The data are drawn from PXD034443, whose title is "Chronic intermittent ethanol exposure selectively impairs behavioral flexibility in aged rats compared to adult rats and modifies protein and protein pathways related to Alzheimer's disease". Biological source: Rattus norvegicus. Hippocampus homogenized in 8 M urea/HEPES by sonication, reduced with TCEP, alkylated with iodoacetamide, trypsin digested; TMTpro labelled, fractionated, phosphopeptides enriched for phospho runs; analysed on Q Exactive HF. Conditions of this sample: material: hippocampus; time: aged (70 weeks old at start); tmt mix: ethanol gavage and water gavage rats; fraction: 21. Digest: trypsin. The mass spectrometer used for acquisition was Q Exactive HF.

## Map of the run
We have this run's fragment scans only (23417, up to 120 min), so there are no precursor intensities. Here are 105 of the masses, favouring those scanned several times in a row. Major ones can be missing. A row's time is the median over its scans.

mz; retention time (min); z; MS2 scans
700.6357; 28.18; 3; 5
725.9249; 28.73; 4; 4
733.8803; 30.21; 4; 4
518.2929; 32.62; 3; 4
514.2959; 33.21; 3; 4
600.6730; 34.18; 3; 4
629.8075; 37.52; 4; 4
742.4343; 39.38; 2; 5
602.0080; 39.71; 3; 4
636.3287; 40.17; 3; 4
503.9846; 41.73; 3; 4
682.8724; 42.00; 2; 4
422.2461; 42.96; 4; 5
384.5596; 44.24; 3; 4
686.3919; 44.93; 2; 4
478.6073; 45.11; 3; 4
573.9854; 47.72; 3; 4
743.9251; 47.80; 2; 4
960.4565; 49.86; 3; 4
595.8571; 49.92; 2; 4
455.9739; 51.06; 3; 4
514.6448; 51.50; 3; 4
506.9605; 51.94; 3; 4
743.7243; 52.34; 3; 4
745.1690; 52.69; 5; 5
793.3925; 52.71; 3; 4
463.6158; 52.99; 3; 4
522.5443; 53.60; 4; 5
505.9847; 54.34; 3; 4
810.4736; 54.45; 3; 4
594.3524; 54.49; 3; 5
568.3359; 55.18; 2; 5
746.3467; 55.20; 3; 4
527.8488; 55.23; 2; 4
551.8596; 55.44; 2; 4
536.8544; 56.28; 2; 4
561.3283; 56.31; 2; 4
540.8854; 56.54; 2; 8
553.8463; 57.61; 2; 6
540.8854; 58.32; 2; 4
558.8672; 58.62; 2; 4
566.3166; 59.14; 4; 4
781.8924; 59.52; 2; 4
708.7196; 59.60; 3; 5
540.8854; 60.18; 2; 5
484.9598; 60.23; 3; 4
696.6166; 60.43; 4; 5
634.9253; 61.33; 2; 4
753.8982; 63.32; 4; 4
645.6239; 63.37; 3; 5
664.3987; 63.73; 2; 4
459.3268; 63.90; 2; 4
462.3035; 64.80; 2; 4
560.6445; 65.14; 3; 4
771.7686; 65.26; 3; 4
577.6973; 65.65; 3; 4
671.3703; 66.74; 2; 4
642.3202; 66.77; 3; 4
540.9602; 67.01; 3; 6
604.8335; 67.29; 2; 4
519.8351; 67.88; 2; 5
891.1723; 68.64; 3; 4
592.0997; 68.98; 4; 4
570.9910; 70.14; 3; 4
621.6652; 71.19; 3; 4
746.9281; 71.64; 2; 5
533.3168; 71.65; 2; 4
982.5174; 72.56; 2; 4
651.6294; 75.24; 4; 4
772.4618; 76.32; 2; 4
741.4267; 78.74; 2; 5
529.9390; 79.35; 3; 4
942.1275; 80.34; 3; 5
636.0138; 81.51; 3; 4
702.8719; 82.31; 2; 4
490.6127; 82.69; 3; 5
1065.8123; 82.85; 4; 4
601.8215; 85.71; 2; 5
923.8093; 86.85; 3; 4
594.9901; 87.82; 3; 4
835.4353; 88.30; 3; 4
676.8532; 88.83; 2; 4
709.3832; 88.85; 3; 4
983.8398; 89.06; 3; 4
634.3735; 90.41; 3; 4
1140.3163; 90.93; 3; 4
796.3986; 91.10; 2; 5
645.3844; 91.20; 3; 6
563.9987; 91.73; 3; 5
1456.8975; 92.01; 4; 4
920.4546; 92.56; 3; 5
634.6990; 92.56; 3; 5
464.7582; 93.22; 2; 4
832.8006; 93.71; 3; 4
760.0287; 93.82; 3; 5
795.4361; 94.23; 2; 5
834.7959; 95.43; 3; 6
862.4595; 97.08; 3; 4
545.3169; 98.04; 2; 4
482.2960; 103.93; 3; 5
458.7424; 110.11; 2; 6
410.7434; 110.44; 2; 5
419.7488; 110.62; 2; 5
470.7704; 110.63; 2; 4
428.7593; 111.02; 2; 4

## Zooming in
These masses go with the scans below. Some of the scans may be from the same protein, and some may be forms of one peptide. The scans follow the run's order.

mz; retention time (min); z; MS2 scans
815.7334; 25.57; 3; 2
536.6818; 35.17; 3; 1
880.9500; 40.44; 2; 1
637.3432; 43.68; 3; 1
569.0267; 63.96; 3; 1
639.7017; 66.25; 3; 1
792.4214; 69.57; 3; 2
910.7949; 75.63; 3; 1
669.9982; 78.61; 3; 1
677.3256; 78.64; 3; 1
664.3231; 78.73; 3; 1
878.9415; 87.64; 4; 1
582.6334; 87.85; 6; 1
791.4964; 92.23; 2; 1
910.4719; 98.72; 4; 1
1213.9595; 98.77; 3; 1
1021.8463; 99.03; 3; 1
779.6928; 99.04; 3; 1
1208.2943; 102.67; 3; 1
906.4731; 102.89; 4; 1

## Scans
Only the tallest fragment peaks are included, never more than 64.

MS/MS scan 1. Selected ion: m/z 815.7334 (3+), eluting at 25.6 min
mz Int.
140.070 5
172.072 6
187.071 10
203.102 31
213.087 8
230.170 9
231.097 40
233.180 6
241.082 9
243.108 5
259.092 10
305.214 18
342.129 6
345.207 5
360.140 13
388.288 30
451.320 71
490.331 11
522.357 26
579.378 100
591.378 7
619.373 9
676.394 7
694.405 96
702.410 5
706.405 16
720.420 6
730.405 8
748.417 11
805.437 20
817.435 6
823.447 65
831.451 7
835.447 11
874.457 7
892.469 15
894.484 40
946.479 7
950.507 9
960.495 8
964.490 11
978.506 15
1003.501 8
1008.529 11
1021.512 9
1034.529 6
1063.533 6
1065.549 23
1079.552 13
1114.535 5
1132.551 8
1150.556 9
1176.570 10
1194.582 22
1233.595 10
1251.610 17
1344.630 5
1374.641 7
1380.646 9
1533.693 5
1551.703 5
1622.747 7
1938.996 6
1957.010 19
Likeliest peptide: TEEEGK(+304.21)TDGEGNAEDGAK(+304.21), 99%
Source protein: Sodium channel regulatory subunit beta-2 (Scn2b, P54900)
Interpreted peaks: 172.072 internal-GN, 187.071 internal-EG, 203.102 a2, 213.087 b2-H2O, 231.097 b2, 241.082 internal-EE-H2O, 243.108 internal-GNA, 259.092 internal-EE, 305.214 cleaved tag, 342.129 b3-H2O, 360.140 b3, 451.320 y1, 490.331 internal-GK(+304.21), 522.357 y2, 579.378 y3, 591.378 internal-GK(+304.21)T, 619.373 internal-EGK(+304.21), 676.394 y4-H2O, 694.405 y4, 706.405 internal-GK(+304.21)TD, 720.420 internal-EGK(+304.21)T, 748.417 internal-EEGK(+304.21), 805.437 y5-H2O, 823.447 y5, 894.484 y6, 950.507 y13^2+, 960.495 b6-H2O, 978.506 b6, 1008.529 y7, 1034.529 y15-H2O^2+, 1065.549 y8, 1079.552 b7, 1176.570 b8-H2O, 1194.582 b8, 1233.595 b9-H2O, 1251.610 b9, 1380.646 b10, 1533.693 b12-H2O, 1551.703 b12, 1622.747 b13, 1938.996 y14-H2O, 1957.010 y14

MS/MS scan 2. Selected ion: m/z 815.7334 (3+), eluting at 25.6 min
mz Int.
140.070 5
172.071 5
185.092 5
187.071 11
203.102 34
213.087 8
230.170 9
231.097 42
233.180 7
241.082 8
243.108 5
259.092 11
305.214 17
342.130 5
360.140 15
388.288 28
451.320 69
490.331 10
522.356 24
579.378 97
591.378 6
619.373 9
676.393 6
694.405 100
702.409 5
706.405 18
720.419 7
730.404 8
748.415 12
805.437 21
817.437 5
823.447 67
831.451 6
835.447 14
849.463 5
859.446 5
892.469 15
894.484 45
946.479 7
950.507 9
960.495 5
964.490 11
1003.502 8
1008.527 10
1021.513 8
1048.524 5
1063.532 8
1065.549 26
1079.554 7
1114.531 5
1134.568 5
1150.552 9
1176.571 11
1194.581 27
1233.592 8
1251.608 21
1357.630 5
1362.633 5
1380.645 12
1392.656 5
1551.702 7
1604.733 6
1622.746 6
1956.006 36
Same precursor as scan 1 and at about the same time. The peaks in common include scan 1's y1, y2, y3, y4, y5, y6, y7 and y8.
Likeliest peptide: TEEEGK(+304.21)TDGEGNAEDGAK(+304.21), 99%
Source protein: Sodium channel regulatory subunit beta-2 (Scn2b, P54900)
Interpreted peaks: 172.071 internal-GN, 187.071 internal-EG, 203.102 a2, 213.087 b2-H2O, 231.097 b2, 241.082 internal-EE-H2O, 243.108 internal-GNA, 259.092 internal-EE, 305.214 cleaved tag, 342.130 b3-H2O, 360.140 b3, 451.320 y1, 490.331 internal-GK(+304.21), 522.356 y2, 579.378 y3, 591.378 internal-GK(+304.21)T, 619.373 internal-EGK(+304.21), 676.393 y4-H2O, 694.405 y4, 706.405 internal-GK(+304.21)TD, 720.419 internal-EGK(+304.21)T, 748.415 internal-EEGK(+304.21), 805.437 y5-H2O, 823.447 y5, 894.484 y6, 960.495 b6-H2O, 1008.527 y7, 1048.524 y8-NH3, 1065.549 y8, 1079.554 b7, 1176.571 b8-H2O, 1194.581 b8, 1233.592 b9-H2O, 1251.608 b9, 1362.633 b10-H2O, 1380.645 b10, 1551.702 b12, 1604.733 b13-H2O, 1622.746 b13

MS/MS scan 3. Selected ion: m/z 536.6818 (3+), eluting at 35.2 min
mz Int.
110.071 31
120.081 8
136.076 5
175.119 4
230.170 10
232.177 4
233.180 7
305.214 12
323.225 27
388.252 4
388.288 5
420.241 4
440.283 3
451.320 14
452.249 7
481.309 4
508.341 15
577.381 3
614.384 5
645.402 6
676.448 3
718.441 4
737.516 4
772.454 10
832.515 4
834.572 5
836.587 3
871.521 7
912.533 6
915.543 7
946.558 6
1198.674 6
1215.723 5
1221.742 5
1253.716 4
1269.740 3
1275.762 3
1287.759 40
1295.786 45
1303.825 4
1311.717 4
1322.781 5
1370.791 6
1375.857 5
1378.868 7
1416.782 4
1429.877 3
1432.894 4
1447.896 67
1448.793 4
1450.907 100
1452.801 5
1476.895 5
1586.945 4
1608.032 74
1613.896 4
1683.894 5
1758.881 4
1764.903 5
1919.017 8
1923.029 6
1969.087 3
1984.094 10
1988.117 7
Likeliest peptide: unidentified

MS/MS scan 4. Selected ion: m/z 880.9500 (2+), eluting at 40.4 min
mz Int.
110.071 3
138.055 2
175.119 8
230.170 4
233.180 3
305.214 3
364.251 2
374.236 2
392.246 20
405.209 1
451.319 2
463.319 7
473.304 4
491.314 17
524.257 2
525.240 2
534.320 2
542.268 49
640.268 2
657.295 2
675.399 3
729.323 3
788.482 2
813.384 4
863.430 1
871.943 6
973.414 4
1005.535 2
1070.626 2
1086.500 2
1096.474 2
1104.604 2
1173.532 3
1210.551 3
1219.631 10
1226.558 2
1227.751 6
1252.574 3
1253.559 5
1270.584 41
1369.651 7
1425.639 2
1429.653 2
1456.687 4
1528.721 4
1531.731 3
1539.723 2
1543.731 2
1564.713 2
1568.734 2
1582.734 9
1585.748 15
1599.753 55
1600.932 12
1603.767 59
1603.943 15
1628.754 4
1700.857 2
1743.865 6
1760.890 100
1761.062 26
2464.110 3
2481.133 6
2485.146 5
Likeliest peptide: (+304.21)-SVPSLC(+57.02)GVDHTER, 99%
Source protein: Protein kinase C gamma type (Prkcg, P63319)
Interpreted peaks: 110.071 immonium H, 175.119 y1, 305.214 cleaved tag, 364.251 a1, 392.246 b1, 405.209 y3, 463.319 a2, 473.304 b2-H2O, 491.314 b2, 524.257 y4-H2O, 525.240 y4-NH3, 542.268 y4, 640.268 y5-NH3, 657.295 y5, 675.399 b4, 788.482 b5, 813.384 y7, 871.943 parent-H2O^2+, 973.414 y8, 1005.535 b7, 1086.500 y9, 1104.604 b8, 1173.532 y10, 1219.631 b9, 1252.574 y11-H2O, 1253.559 y11-NH3, 1270.584 y11, 1369.651 y12, 1760.890 parent

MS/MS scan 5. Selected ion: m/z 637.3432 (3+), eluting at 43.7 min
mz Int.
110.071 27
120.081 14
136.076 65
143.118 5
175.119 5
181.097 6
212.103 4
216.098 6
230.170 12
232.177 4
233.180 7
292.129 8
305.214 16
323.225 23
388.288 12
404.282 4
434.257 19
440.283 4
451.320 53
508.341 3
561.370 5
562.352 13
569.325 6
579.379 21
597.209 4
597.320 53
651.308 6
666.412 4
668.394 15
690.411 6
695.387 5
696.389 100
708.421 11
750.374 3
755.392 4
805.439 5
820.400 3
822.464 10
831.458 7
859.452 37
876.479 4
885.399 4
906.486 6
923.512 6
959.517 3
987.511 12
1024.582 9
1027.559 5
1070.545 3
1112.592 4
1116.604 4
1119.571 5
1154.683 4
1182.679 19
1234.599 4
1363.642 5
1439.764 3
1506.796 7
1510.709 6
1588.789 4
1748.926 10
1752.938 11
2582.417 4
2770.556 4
Likeliest peptide: (+304.21)-EYVYQTNEQK(+304.21), 99%
Source protein: ubiquitinyl hydrolase 1 (Usp53, D3ZYY9)
Interpreted peaks: 136.076 immonium Y, 216.098 internal-TN, 292.129 internal-YQ, 305.214 cleaved tag, 434.257 b1, 451.320 y1, 561.370 y2-H2O, 562.352 y2-NH3, 569.325 a2, 579.379 y2, 597.320 b2, 668.394 a3, 690.411 y3-H2O, 696.389 b3, 708.421 y3, 805.439 y4-NH3, 822.464 y4, 831.458 a4, 859.452 b4, 906.486 y5-NH3, 923.512 y5, 959.517 a5, 987.511 b5, 1070.545 b6-H2O

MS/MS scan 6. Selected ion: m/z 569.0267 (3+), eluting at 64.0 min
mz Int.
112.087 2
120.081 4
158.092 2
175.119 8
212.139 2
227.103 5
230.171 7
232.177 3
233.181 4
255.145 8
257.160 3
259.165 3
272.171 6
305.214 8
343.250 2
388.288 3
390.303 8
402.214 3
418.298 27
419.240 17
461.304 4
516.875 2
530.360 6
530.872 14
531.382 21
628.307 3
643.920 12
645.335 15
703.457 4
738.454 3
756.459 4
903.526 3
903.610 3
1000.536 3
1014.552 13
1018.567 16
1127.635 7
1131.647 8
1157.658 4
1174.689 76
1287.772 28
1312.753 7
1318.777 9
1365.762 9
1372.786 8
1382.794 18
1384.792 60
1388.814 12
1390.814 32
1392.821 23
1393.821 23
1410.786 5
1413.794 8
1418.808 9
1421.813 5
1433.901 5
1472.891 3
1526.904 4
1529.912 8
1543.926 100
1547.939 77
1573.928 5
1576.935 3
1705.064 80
Likeliest peptide: (+304.21)-IIPK(+304.21)PEFPR, 99%
Source protein: Large ribosomal subunit protein uL24m (Mrpl24, Q66H47)
Interpreted peaks: 112.087 immonium R-NH3, 120.081 immonium F, 158.092 y1-NH3, 175.119 y1, 255.145 y2-NH3, 272.171 y2, 305.214 cleaved tag, 390.303 a1, 402.214 y3-NH3, 418.298 b1, 419.240 y3, 530.872 b4^2+, 531.382 b2, 628.307 y5-NH3, 643.920 b6^2+, 645.335 y5, 756.459 internal-PK(+304.21)PE, 903.526 internal-PK(+304.21)PEF, 1157.658 y7-NH3, 1174.689 y7, 1287.772 y8, 1433.901 b7, 1705.064 parent

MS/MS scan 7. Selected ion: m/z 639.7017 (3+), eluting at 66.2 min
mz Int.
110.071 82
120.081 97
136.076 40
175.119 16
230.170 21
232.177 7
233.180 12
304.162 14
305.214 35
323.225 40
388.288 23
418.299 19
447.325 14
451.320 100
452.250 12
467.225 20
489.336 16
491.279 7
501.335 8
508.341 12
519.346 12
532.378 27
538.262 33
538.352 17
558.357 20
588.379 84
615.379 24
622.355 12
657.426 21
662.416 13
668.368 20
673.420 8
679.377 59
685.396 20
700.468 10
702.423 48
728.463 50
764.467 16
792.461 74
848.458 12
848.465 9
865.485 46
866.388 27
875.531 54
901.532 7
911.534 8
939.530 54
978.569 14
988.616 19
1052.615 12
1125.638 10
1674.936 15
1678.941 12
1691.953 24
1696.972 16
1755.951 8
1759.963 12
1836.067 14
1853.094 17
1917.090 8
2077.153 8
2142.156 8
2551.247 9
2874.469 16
Likeliest peptide: (+304.21)-M(+15.99)IGGLFIYNHK(+304.21), 99%
Source protein: AP-2 complex subunit mu (Ap2m1, P84092)
Interpreted peaks: 110.071 immonium H, 120.081 immonium F, 136.076 immonium Y, 305.214 cleaved tag, 451.320 y1, 452.250 b1, 501.335 b2-CH4SO, 538.262 internal-FIYN, 558.357 b3-CH4SO, 588.379 y2, 615.379 b4-CH4SO, 622.355 b3, 668.368 y9-NH3^2+, 679.377 b4, 685.396 y3-NH3, 702.423 y3, 728.463 b5-CH4SO, 764.467 a5, 792.461 b5, 848.458 y4-NH3, 865.485 y4, 875.531 b6-CH4SO, 911.534 a6, 939.530 b6, 978.569 y5, 988.616 b7-CH4SO, 1052.615 b7, 1125.638 y6, 1917.090 parent

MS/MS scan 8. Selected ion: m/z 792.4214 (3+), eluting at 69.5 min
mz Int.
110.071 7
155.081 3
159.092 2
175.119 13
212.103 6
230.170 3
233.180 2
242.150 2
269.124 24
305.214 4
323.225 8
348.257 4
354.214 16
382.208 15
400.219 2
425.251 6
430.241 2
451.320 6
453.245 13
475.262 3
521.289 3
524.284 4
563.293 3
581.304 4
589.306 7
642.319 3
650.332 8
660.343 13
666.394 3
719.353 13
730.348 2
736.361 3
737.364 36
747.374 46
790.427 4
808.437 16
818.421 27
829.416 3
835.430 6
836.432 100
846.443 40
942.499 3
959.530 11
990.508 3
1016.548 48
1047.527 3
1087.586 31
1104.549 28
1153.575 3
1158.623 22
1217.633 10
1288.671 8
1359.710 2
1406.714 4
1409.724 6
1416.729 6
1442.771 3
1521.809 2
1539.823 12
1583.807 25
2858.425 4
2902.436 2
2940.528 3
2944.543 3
Likeliest peptide: (+304.21)-SEESVPGGGLAAGLVSANSNVR, 99%
Source protein: Ral GTPase-activating protein subunit alpha-1 (Ralgapa1, O55007)
Interpreted peaks: 155.081 internal-PG, 175.119 y1, 212.103 internal-PGG, 242.150 internal-GLA, 269.124 internal-PGGG, 305.214 cleaved tag, 382.208 internal-PGGGL, 453.245 internal-PGGGLA, 475.262 y4, 521.289 b2, 589.306 y5, 650.332 b3, 660.343 y6, 719.353 b4-H2O, 730.348 y7-NH3, 737.364 b4, 747.374 y7, 808.437 a5, 818.421 b5-H2O, 829.416 y8-NH3, 836.432 b5, 846.443 y8, 942.499 y9-NH3, 959.530 y9, 990.508 b7, 1016.548 y10, 1047.527 b8, 1087.586 y11, 1104.549 b9, 1158.623 y12, 1217.633 b10, 1288.671 b11, 1359.710 b12, 1416.729 b13, 1442.771 y16, 1521.809 y17-H2O, 1539.823 y17

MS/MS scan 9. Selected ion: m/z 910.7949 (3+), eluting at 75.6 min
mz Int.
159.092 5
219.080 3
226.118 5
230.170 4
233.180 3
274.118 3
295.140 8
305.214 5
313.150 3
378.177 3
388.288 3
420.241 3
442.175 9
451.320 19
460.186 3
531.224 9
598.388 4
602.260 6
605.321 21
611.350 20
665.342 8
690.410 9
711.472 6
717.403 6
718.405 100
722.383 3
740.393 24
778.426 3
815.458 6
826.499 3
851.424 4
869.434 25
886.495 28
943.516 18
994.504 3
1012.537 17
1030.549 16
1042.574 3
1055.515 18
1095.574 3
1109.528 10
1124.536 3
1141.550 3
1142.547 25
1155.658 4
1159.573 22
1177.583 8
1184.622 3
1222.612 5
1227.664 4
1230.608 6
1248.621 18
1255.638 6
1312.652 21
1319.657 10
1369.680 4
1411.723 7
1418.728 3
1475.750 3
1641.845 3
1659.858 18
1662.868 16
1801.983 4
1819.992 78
Likeliest peptide: (+304.21)-DANLPAGSM(+15.99)AAVGLSWEEC(+57.02)K(+304.21), 99%
Source protein: Fatty acid synthase (Fasn, P12785)
Interpreted peaks: 159.092 immonium W, 219.080 internal-M(+15.99)A, 226.118 internal-PAG, 274.118 internal-SW, 305.214 cleaved tag, 313.150 internal-PAGS, 420.241 b1, 451.320 y1, 460.186 internal-PAGSM(+15.99), 531.224 internal-PAGSM(+15.99)A, 605.321 b3, 611.350 y2, 690.410 a4, 718.405 b4, 722.383 y3-H2O, 740.393 y3, 815.458 b5, 851.424 y4-H2O, 869.434 y4, 886.495 b6, 943.516 b7, 1012.537 b8-H2O, 1030.549 b8, 1055.515 y5, 1124.536 y6-H2O, 1142.547 y6, 1159.573 b9-H2O, 1177.583 b9, 1184.622 b10-CH4SO, 1230.608 b10-H2O, 1248.621 b10, 1255.638 y7, 1312.652 y8, 1319.657 b11, 1411.723 y9, 1418.728 b12, 1475.750 b13

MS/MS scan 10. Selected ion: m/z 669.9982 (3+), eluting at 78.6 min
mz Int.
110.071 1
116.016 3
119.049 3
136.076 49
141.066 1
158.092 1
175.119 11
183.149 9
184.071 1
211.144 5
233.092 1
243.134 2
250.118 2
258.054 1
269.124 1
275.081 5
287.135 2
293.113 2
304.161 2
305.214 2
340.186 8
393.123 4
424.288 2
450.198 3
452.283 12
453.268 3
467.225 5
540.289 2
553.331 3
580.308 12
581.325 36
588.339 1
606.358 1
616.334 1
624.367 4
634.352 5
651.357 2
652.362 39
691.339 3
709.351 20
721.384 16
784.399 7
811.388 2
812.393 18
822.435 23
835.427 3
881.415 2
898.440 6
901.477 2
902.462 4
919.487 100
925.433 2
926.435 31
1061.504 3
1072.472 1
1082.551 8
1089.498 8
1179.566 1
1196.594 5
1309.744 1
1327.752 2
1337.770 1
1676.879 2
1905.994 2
Likeliest peptide: (+304.21)-FEAC(+57.02)NYPLELYER, 99%
Source protein: Protein kinase C gamma type (Prkcg, P63319)
Interpreted peaks: 136.076 immonium Y, 158.092 y1-NH3, 175.119 y1, 183.149 internal-PL-CO, 211.144 internal-PL, 243.134 internal-LE, 275.081 internal-C(+57.02)N, 287.135 y2-NH3, 293.113 internal-YE, 304.161 y2, 305.214 cleaved tag, 340.186 internal-PLE, 424.288 a1, 450.198 y3-NH3, 452.283 b1, 453.268 internal-PLEL, 467.225 y3, 553.331 a2, 580.308 y4, 581.325 b2, 616.334 internal-PLELY, 624.367 a3, 634.352 b3-H2O, 652.362 b3, 691.339 y5-H2O, 709.351 y5, 784.399 a4, 812.393 b4, 822.435 y6, 898.440 a5, 901.477 y7-H2O, 902.462 y7-NH3, 919.487 y7, 926.435 b5, 1061.504 a6, 1072.472 b6-NH3, 1082.551 y8, 1089.498 b6, 1179.566 y9-NH3, 1196.594 y9

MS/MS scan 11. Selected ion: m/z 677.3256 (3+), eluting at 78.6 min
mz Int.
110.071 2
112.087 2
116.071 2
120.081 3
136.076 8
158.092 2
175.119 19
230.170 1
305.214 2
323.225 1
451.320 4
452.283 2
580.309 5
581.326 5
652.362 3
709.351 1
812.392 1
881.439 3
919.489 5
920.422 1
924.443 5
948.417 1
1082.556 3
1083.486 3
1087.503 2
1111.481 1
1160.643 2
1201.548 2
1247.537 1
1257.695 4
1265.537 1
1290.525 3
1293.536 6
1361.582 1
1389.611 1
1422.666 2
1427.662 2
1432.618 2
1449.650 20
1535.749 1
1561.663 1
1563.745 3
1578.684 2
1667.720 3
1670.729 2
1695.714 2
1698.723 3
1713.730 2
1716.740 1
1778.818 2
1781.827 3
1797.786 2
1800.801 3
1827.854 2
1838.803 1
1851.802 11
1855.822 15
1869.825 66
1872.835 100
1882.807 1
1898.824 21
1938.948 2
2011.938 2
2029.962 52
Likeliest peptide: no peptide assigned

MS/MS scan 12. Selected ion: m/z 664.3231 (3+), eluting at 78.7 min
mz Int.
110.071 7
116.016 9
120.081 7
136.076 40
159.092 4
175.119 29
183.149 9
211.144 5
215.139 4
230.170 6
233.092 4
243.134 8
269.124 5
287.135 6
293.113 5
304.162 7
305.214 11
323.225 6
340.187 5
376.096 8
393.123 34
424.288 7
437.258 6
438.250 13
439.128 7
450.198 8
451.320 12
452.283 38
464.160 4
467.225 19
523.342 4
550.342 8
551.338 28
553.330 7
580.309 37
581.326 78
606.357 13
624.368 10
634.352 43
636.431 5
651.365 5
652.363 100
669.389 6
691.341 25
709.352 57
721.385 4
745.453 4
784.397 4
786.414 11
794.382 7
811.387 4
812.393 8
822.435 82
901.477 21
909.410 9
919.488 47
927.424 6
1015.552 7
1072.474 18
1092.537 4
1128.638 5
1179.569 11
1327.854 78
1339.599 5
Compared with scan 10, this peptide measures about 17.03 Da lighter. The peaks in common include scan 10's b4, y1, y2, y3, y4, y5, y6 and y7. Moved by the same mass: scan 10's b5 to 909.410, b6 to 1072.474, y9 to 1179.569.
Likeliest peptide: (+304.21)-FEAC(+57.02)N(-17.03)YPLELYER, 75%
Source protein: Protein kinase C gamma type (Prkcg, P63319), if the peptide is right
Interpreted peaks: 120.081 immonium F, 136.076 immonium Y, 175.119 y1, 183.149 internal-PL-CO, 211.144 internal-PL, 215.139 internal-LE-CO, 243.134 internal-LE, 287.135 y2-NH3, 293.113 internal-YE, 304.162 y2, 305.214 cleaved tag, 340.187 internal-PLE, 424.288 a1, 450.198 y3-NH3, 452.283 b1, 467.225 y3, 553.330 a2, 580.309 y4, 581.326 b2, 624.368 a3, 634.352 b3-H2O, 652.363 b3, 691.341 y5-H2O, 709.352 y5, 784.397 a4, 794.382 b4-H2O, 812.393 b4, 822.435 y6, 901.477 y7-H2O, 909.410 b5, 919.488 y7, 1072.474 b6, 1179.569 y9, 1339.599 y10

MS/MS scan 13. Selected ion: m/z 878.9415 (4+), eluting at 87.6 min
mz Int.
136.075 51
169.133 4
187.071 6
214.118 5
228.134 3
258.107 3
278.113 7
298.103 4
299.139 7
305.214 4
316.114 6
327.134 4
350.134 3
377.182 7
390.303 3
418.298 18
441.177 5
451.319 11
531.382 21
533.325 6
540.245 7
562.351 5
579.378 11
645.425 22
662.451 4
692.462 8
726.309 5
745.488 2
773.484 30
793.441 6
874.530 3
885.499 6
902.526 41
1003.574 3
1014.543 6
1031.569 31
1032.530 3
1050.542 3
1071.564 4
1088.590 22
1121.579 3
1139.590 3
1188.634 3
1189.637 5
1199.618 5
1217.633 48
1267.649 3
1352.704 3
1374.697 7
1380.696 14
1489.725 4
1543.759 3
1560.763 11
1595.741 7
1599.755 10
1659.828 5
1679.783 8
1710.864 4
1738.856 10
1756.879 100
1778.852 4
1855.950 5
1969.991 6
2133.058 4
Likeliest peptide: (+304.21)-LLNQEEGEYYNVPVADADNC(+57.02)SLLQK(+304.21) with a sodium ion in place of a proton (+21.982 Da) (unlocalised), 90%
Source protein: Protein kinase C gamma type (Prkcg, P63319)
Interpreted peaks: 136.075 immonium Y, 187.071 internal-EG, 214.118 internal-NV, 228.134 internal-LN, 258.107 internal-QE, 278.113 internal-YN, 298.103 internal-EEG-H2O, 299.139 internal-YY-CO, 305.214 cleaved tag, 316.114 internal-EEG, 327.134 internal-YY, 350.134 internal-GEY, 377.182 internal-YNV, 390.303 a1, 418.298 b1, 441.177 internal-YYN, 451.319 y1, 531.382 b2, 540.245 internal-YYNV, 562.351 y2-NH3, 579.378 y2, 645.425 b3, 692.462 y3, 745.488 a4, 773.484 b4, 874.530 a5, 885.499 b5-NH3, 902.526 b5, 1003.574 a6, 1014.543 b6-NH3, 1031.569 b6, 1071.564 b7-NH3, 1088.590 b7, 1189.637 a8, 1199.618 b8-H2O, 1217.633 b8, 1352.704 a9, 1374.697 y9, 1380.696 b9, 1489.725 y10, 1543.759 b10, 1560.763 y11, 1659.828 y12, 1738.856 b12-H2O, 1756.879 b12, 1855.950 y14, 1969.991 y15, 2133.058 y16

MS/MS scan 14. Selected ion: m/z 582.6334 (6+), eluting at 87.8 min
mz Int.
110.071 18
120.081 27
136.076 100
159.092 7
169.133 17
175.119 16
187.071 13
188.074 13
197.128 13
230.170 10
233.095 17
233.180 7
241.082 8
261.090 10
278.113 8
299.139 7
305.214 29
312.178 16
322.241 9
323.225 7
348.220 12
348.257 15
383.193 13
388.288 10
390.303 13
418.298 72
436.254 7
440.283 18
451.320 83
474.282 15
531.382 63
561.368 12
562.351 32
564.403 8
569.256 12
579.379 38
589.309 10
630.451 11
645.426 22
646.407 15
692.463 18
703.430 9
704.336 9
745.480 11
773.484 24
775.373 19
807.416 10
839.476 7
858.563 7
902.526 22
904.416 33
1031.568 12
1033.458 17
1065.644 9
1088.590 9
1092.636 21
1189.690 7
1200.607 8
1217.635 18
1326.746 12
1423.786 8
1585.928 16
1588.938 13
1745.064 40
Relative to scan 13, this peptide measures about 21.98 Da lighter. The peaks in common include scan 13's b4, b5, b6, b7, b8, y1, y2 and y3.
Likeliest peptide: (+304.21)-LLNQEEGEYYNVPVADADNC(+57.02)SLLQK(+304.21), 90%
Source protein: Protein kinase C gamma type (Prkcg, P63319)
Interpreted peaks: 136.076 immonium Y, 169.133 internal-VP-CO, 187.071 internal-EG, 197.128 internal-VP, 278.113 internal-YN, 305.214 cleaved tag, 383.193 internal-PVAD, 390.303 a1, 418.298 b1, 451.320 y1, 531.382 b2, 561.368 y2-H2O, 562.351 y2-NH3, 569.256 internal-PVADAD, 579.379 y2, 645.426 b3, 692.463 y3, 773.484 b4, 902.526 b5, 1031.568 b6, 1088.590 b7, 1200.607 b8-NH3, 1217.635 b8

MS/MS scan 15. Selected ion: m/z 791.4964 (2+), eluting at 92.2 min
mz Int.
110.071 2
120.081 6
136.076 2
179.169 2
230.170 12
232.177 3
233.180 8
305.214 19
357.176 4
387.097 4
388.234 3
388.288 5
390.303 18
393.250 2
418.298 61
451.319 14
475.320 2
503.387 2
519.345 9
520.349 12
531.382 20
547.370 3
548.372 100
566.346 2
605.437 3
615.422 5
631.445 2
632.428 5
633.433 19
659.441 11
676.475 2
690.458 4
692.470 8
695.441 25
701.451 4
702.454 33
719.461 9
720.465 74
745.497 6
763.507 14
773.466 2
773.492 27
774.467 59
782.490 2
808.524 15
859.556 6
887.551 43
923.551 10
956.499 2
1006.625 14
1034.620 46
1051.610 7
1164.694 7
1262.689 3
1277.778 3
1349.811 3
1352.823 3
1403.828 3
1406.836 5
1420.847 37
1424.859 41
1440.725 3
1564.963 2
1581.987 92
Likeliest peptide: (+304.21)-LLQDLFPK(+304.21), 99%
Source protein: cGMP-dependent 3',5'-cyclic phosphodiesterase (Pde2a, Q01062)
Interpreted peaks: 120.081 immonium F, 305.214 cleaved tag, 357.176 internal-LQD, 390.303 a1, 418.298 b1, 451.319 y1, 503.387 a2, 531.382 b2, 548.372 y2, 631.445 a3, 659.441 b3, 695.441 y3, 774.467 b4, 782.490 parent-H2O^2+, 808.524 y4, 859.556 a5, 887.551 b5, 923.551 y5, 1006.625 a6, 1034.620 b6, 1051.610 y6, 1164.694 y7, 1581.987 parent

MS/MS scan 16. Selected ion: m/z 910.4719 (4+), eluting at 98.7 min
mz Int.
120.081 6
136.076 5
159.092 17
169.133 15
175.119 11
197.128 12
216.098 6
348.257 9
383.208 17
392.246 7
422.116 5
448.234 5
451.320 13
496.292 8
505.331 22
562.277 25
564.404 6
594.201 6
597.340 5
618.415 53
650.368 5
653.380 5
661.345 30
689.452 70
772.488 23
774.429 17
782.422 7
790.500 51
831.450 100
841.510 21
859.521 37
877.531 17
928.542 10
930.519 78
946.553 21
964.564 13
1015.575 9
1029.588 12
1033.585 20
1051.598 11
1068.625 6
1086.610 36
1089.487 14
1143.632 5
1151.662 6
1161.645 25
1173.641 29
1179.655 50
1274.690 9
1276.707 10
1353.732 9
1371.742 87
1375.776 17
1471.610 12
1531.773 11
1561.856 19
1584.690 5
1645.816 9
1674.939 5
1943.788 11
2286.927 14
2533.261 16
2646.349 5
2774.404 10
Likeliest peptide: (+304.21)-SILATSSSQPVWLTAM(+15.99)NC(+57.02)PTSGVVGLVNC(+57.02)LR, 99%
Source protein: Fatty acid synthase (Fasn, P12785)
Interpreted peaks: 159.092 immonium W, 169.133 internal-PV-CO, 175.119 y1, 197.128 internal-PV, 216.098 internal-SQ, 383.208 internal-PVW, 392.246 b1, 422.116 internal-M(+15.99)NC(+57.02), 448.234 y3, 496.292 internal-PVWL, 505.331 b2, 562.277 y4, 597.340 internal-PVWLT, 618.415 b3, 661.345 y5, 689.452 b4, 772.488 b5-H2O, 774.429 y6, 790.500 b5, 831.450 y7, 859.521 b6-H2O, 877.531 b6, 930.519 y8, 946.553 b7-H2O, 964.564 b7, 1029.588 y9, 1033.585 b8-H2O, 1051.598 b8, 1086.610 y10, 1151.662 a9, 1161.645 b9-H2O, 1173.641 y11, 1179.655 b9, 1274.690 y12, 1276.707 b10, 1353.732 y13-H2O, 1371.742 y13, 1375.776 b11, 1531.773 y14, 1561.856 b12, 1645.816 y15, 1674.939 b13

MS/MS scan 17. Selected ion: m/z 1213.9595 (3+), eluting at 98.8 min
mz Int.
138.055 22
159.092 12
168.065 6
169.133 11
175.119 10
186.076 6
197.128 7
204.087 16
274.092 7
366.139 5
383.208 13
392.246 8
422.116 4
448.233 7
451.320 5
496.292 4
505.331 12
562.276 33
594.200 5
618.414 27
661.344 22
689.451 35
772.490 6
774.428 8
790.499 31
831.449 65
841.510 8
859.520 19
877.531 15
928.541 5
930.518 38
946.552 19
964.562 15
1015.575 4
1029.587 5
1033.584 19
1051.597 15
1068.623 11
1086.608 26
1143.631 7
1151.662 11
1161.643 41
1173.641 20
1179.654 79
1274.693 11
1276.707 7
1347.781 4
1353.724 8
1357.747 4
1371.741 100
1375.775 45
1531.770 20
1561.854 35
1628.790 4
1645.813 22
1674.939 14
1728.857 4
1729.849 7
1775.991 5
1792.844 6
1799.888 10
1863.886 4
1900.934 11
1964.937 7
Likeliest peptide: (+304.21)-SILATSSSQPVWLTAM(+15.99)NC(+57.02)PTSGVVGLVNC(+57.02)LR selected as M+1, 99%
Source protein: Fatty acid synthase (Fasn, P12785)
Interpreted peaks: 159.092 immonium W, 169.133 internal-PV-CO, 175.119 y1, 197.128 internal-PV, 383.208 internal-PVW, 392.246 b1, 422.116 internal-M(+15.99)NC(+57.02), 448.233 y3, 496.292 internal-PVWL, 505.331 b2, 562.276 y4, 618.414 b3, 661.344 y5, 689.451 b4, 772.490 b5-H2O, 774.428 y6, 790.499 b5, 831.449 y7, 859.520 b6-H2O, 877.531 b6, 930.518 y8, 946.552 b7-H2O, 964.562 b7, 1029.587 y9, 1033.584 b8-H2O, 1051.597 b8, 1086.608 y10, 1151.662 a9, 1161.643 b9-H2O, 1173.641 y11, 1179.654 b9, 1274.693 y12, 1276.707 b10, 1347.781 a11, 1353.724 y13-H2O, 1371.741 y13, 1375.775 b11, 1531.770 y14, 1561.854 b12, 1628.790 y15-NH3, 1645.813 y15, 1674.939 b13, 1728.857 y16-CH4SO, 1729.849 y16-CH4SO isotope, 1775.991 b14, 1792.844 y16, 1799.888 y17-CH4SO, 1863.886 y17, 1900.934 y18-CH4SO, 1964.937 y18

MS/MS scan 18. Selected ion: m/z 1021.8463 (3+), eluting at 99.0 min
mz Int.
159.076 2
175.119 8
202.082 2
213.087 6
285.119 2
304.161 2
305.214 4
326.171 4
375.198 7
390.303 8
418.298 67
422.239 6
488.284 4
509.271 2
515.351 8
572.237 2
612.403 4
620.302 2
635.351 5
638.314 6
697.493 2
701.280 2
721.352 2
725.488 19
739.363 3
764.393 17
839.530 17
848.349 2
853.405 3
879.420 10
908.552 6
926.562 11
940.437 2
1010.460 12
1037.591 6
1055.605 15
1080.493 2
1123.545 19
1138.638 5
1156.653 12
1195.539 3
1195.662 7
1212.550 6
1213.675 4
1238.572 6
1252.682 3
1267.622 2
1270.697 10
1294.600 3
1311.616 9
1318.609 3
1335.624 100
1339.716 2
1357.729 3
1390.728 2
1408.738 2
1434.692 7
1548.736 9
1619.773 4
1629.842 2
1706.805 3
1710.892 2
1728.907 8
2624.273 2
Likeliest peptide: (+304.21)-LPPLNSETGGSSANVPDLMDEFIAER, 99%
Source protein: Ral GTPase-activating protein subunit alpha-1 (Ralgapa1, O55007)
Interpreted peaks: 159.076 internal-TG, 175.119 y1, 202.082 internal-NS, 213.087 internal-PD, 304.161 y2, 305.214 cleaved tag, 326.171 internal-PDL, 375.198 y3, 390.303 a1, 418.298 b1, 422.239 internal-PPLN, 488.284 y4, 509.271 internal-PPLNS, 515.351 b2, 572.237 internal-PDLMD, 612.403 b3, 635.351 y5, 638.314 internal-PPLNSE, 697.493 a4, 701.280 internal-PDLMDE, 725.488 b4, 764.393 y6, 839.530 b5, 879.420 y7, 908.552 b6-H2O, 926.562 b6, 1010.460 y8, 1037.591 b7-H2O, 1055.605 b7, 1123.545 y9, 1138.638 b8-H2O, 1156.653 b8, 1195.662 b9-H2O, 1213.675 b9, 1238.572 y10, 1252.682 b10-H2O, 1270.697 b10, 1318.609 y11-NH3, 1335.624 y11, 1339.716 b11-H2O, 1357.729 b11, 1434.692 y12, 1548.736 y13, 1619.773 y14, 1629.842 b14, 1706.805 y15, 1710.892 b15-H2O, 1728.907 b15

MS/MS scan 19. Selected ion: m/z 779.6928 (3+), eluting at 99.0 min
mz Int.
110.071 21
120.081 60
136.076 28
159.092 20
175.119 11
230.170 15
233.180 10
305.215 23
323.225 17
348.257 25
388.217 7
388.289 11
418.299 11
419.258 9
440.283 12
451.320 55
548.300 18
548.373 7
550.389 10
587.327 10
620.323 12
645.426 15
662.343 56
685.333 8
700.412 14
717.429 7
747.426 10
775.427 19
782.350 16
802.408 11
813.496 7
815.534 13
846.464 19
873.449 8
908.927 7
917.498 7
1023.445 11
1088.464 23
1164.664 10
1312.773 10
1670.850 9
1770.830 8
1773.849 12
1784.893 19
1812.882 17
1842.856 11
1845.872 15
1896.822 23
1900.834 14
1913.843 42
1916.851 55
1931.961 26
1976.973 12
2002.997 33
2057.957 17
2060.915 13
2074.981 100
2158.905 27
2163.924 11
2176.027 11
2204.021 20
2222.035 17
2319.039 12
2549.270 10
Likeliest peptide: (+304.21)-NENLAANFLLQQNFDED + a calcium ion in place of two protons (+37.947 Da) (site open), 90%
Source protein: UV excision repair protein RAD23 homolog B (Rad23b, Q4KMA2)
Interpreted peaks: 120.081 immonium F, 305.215 cleaved tag, 419.258 b1, 548.300 b2, 662.343 b3, 775.427 b4, 846.464 b5, 917.498 b6, 2057.957 b15-NH3, 2074.981 b15, 2176.027 a16, 2204.021 b16

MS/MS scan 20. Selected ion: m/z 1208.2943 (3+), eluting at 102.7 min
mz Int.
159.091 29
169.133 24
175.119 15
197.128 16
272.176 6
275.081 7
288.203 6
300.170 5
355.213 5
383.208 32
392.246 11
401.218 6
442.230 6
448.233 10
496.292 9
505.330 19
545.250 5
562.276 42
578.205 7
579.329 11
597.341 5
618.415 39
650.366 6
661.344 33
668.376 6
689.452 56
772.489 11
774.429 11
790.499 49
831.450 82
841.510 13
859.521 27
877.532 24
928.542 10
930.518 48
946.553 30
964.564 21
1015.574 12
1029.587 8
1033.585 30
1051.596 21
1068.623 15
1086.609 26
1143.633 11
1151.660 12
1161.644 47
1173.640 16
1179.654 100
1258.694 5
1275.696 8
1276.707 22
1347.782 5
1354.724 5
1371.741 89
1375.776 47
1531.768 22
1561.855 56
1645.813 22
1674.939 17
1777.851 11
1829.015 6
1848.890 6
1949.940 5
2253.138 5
Relative to scan 16, this peptide measures about 16.00 Da lighter. Shared peaks include scan 16's y7, y8, y9, y10, y11, y13, y14 and y15.
Likeliest peptide: (+304.21)-SILATSSSQPVWLTAMNC(+57.02)PTSGVVGLVNC(+57.02)LR, 99%
Source protein: Fatty acid synthase (Fasn, P12785)
Interpreted peaks: 159.091 immonium W, 169.133 internal-PV-CO, 175.119 y1, 197.128 internal-PV, 272.176 internal-WL-CO, 275.081 internal-NC(+57.02), 288.203 y2, 300.170 internal-WL, 383.208 internal-PVW, 392.246 b1, 401.218 internal-WLT, 442.230 internal-PTSGV, 448.233 y3, 496.292 internal-PVWL, 505.330 b2, 545.250 y4-NH3, 562.276 y4, 597.341 internal-PVWLT, 618.415 b3, 661.344 y5, 668.376 internal-PVWLTA, 689.452 b4, 772.489 b5-H2O, 774.429 y6, 790.499 b5, 831.450 y7, 859.521 b6-H2O, 877.532 b6, 930.518 y8, 946.553 b7-H2O, 964.564 b7, 1029.587 y9, 1033.585 b8-H2O, 1051.596 b8, 1086.609 y10, 1151.660 a9, 1161.644 b9-H2O, 1173.640 y11, 1179.654 b9, 1258.694 b10-H2O, 1276.707 b10, 1347.782 a11, 1354.724 y13-NH3, 1371.741 y13, 1375.776 b11, 1531.768 y14, 1561.855 b12, 1645.813 y15, 1674.939 b13, 1829.015 b15-H2O

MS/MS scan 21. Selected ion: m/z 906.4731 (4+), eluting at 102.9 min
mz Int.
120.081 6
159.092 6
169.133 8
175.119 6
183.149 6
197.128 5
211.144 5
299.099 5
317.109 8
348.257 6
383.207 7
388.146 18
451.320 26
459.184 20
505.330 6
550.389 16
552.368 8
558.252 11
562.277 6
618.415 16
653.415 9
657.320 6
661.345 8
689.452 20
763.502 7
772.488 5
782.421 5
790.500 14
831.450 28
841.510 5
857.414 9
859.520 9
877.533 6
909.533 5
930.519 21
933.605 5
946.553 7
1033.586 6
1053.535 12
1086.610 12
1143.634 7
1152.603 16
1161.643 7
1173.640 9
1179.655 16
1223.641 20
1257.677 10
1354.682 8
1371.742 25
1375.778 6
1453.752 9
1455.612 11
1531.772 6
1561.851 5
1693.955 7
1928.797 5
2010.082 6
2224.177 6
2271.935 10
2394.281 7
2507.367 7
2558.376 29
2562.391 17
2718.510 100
The same neutral mass as scan 20, in a different charge state and at about the same time. Shared peaks include scan 20's y4, y5, y7, y8, y10, y11, y13 and y14.
Likeliest peptide: (+304.21)-SILATSSSQPVWLTAMNC(+57.02)PTSGVVGLVNC(+57.02)LR, 99%
Source protein: Fatty acid synthase (Fasn, P12785)
Interpreted peaks: 159.092 immonium W, 175.119 y1, 383.207 internal-PVW, 505.330 b2, 562.277 y4, 618.415 b3, 661.345 y5, 689.452 b4, 772.488 b5-H2O, 790.500 b5, 831.450 y7, 859.520 b6-H2O, 877.533 b6, 930.519 y8, 946.553 b7-H2O, 1033.586 b8-H2O, 1086.610 y10, 1161.643 b9-H2O, 1173.640 y11, 1179.655 b9, 1371.742 y13, 1375.778 b11, 1531.772 y14, 1561.851 b12

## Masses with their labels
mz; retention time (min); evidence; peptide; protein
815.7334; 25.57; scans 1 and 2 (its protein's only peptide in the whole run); TEEEGK(+304.21)TDGEGNAEDGAK(+304.21); Scn2b (rests on one peptide)
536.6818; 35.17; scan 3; no label; -
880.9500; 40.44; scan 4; (+304.21)-SVPSLC(+57.02)GVDHTER; Prkcg
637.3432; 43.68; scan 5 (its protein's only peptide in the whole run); (+304.21)-EYVYQTNEQK(+304.21); Usp53 (rests on one peptide)
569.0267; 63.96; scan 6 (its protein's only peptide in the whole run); (+304.21)-IIPK(+304.21)PEFPR; Mrpl24 (rests on one peptide)
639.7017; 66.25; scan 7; (+304.21)-M(+15.99)IGGLFIYNHK(+304.21); Ap2m1
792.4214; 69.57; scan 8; (+304.21)-SEESVPGGGLAAGLVSANSNVR; Ralgapa1
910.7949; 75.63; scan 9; (+304.21)-DANLPAGSM(+15.99)AAVGLSWEEC(+57.02)K(+304.21); Fasn
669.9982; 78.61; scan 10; (+304.21)-FEAC(+57.02)NYPLELYER; Prkcg
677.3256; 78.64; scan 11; no label; -
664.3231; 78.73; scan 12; (+304.21)-FEAC(+57.02)N(-17.03)YPLELYER (uncertain); Prkcg, if the peptide is right
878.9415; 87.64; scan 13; (+304.21)-LLNQEEGEYYNVPVADADNC(+57.02)SLLQK(+304.21) + a sodium ion in place of a proton (+21.982 Da) (site open); Prkcg
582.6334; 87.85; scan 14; (+304.21)-LLNQEEGEYYNVPVADADNC(+57.02)SLLQK(+304.21); Prkcg
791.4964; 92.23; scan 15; (+304.21)-LLQDLFPK(+304.21); Pde2a
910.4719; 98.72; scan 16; (+304.21)-SILATSSSQPVWLTAM(+15.99)NC(+57.02)PTSGVVGLVNC(+57.02)LR; Fasn
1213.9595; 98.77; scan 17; (+304.21)-SILATSSSQPVWLTAM(+15.99)NC(+57.02)PTSGVVGLVNC(+57.02)LR selected as M+1; Fasn
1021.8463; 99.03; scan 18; (+304.21)-LPPLNSETGGSSANVPDLMDEFIAER; Ralgapa1
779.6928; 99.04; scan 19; (+304.21)-NENLAANFLLQQNFDED and a calcium ion in place of two protons (+37.947 Da), position not fixed by the fragments; Rad23b
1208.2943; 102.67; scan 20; (+304.21)-SILATSSSQPVWLTAMNC(+57.02)PTSGVVGLVNC(+57.02)LR; Fasn
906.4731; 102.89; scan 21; (+304.21)-SILATSSSQPVWLTAMNC(+57.02)PTSGVVGLVNC(+57.02)LR; Fasn

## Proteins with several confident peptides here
- Scans 4, 10, 13 and 14: 3 peptides of Protein kinase C gamma type (Prkcg, P63319). These scans cover residues 145-157 and 277-314 of its 697 residues. Scan 12 may belong here too.
- Scans 8 and 18: 2 peptides of Ral GTPase-activating protein subunit alpha-1 (Ralgapa1, O55007). These scans cover residues 820-845 and 1574-1595 of its 2035 residues.
- Scans 9, 16, 17, 20 and 21: 2 peptides of Fatty acid synthase (Fasn, P12785). These scans cover residues 612-631 and 1424-1454 of its 2505 residues.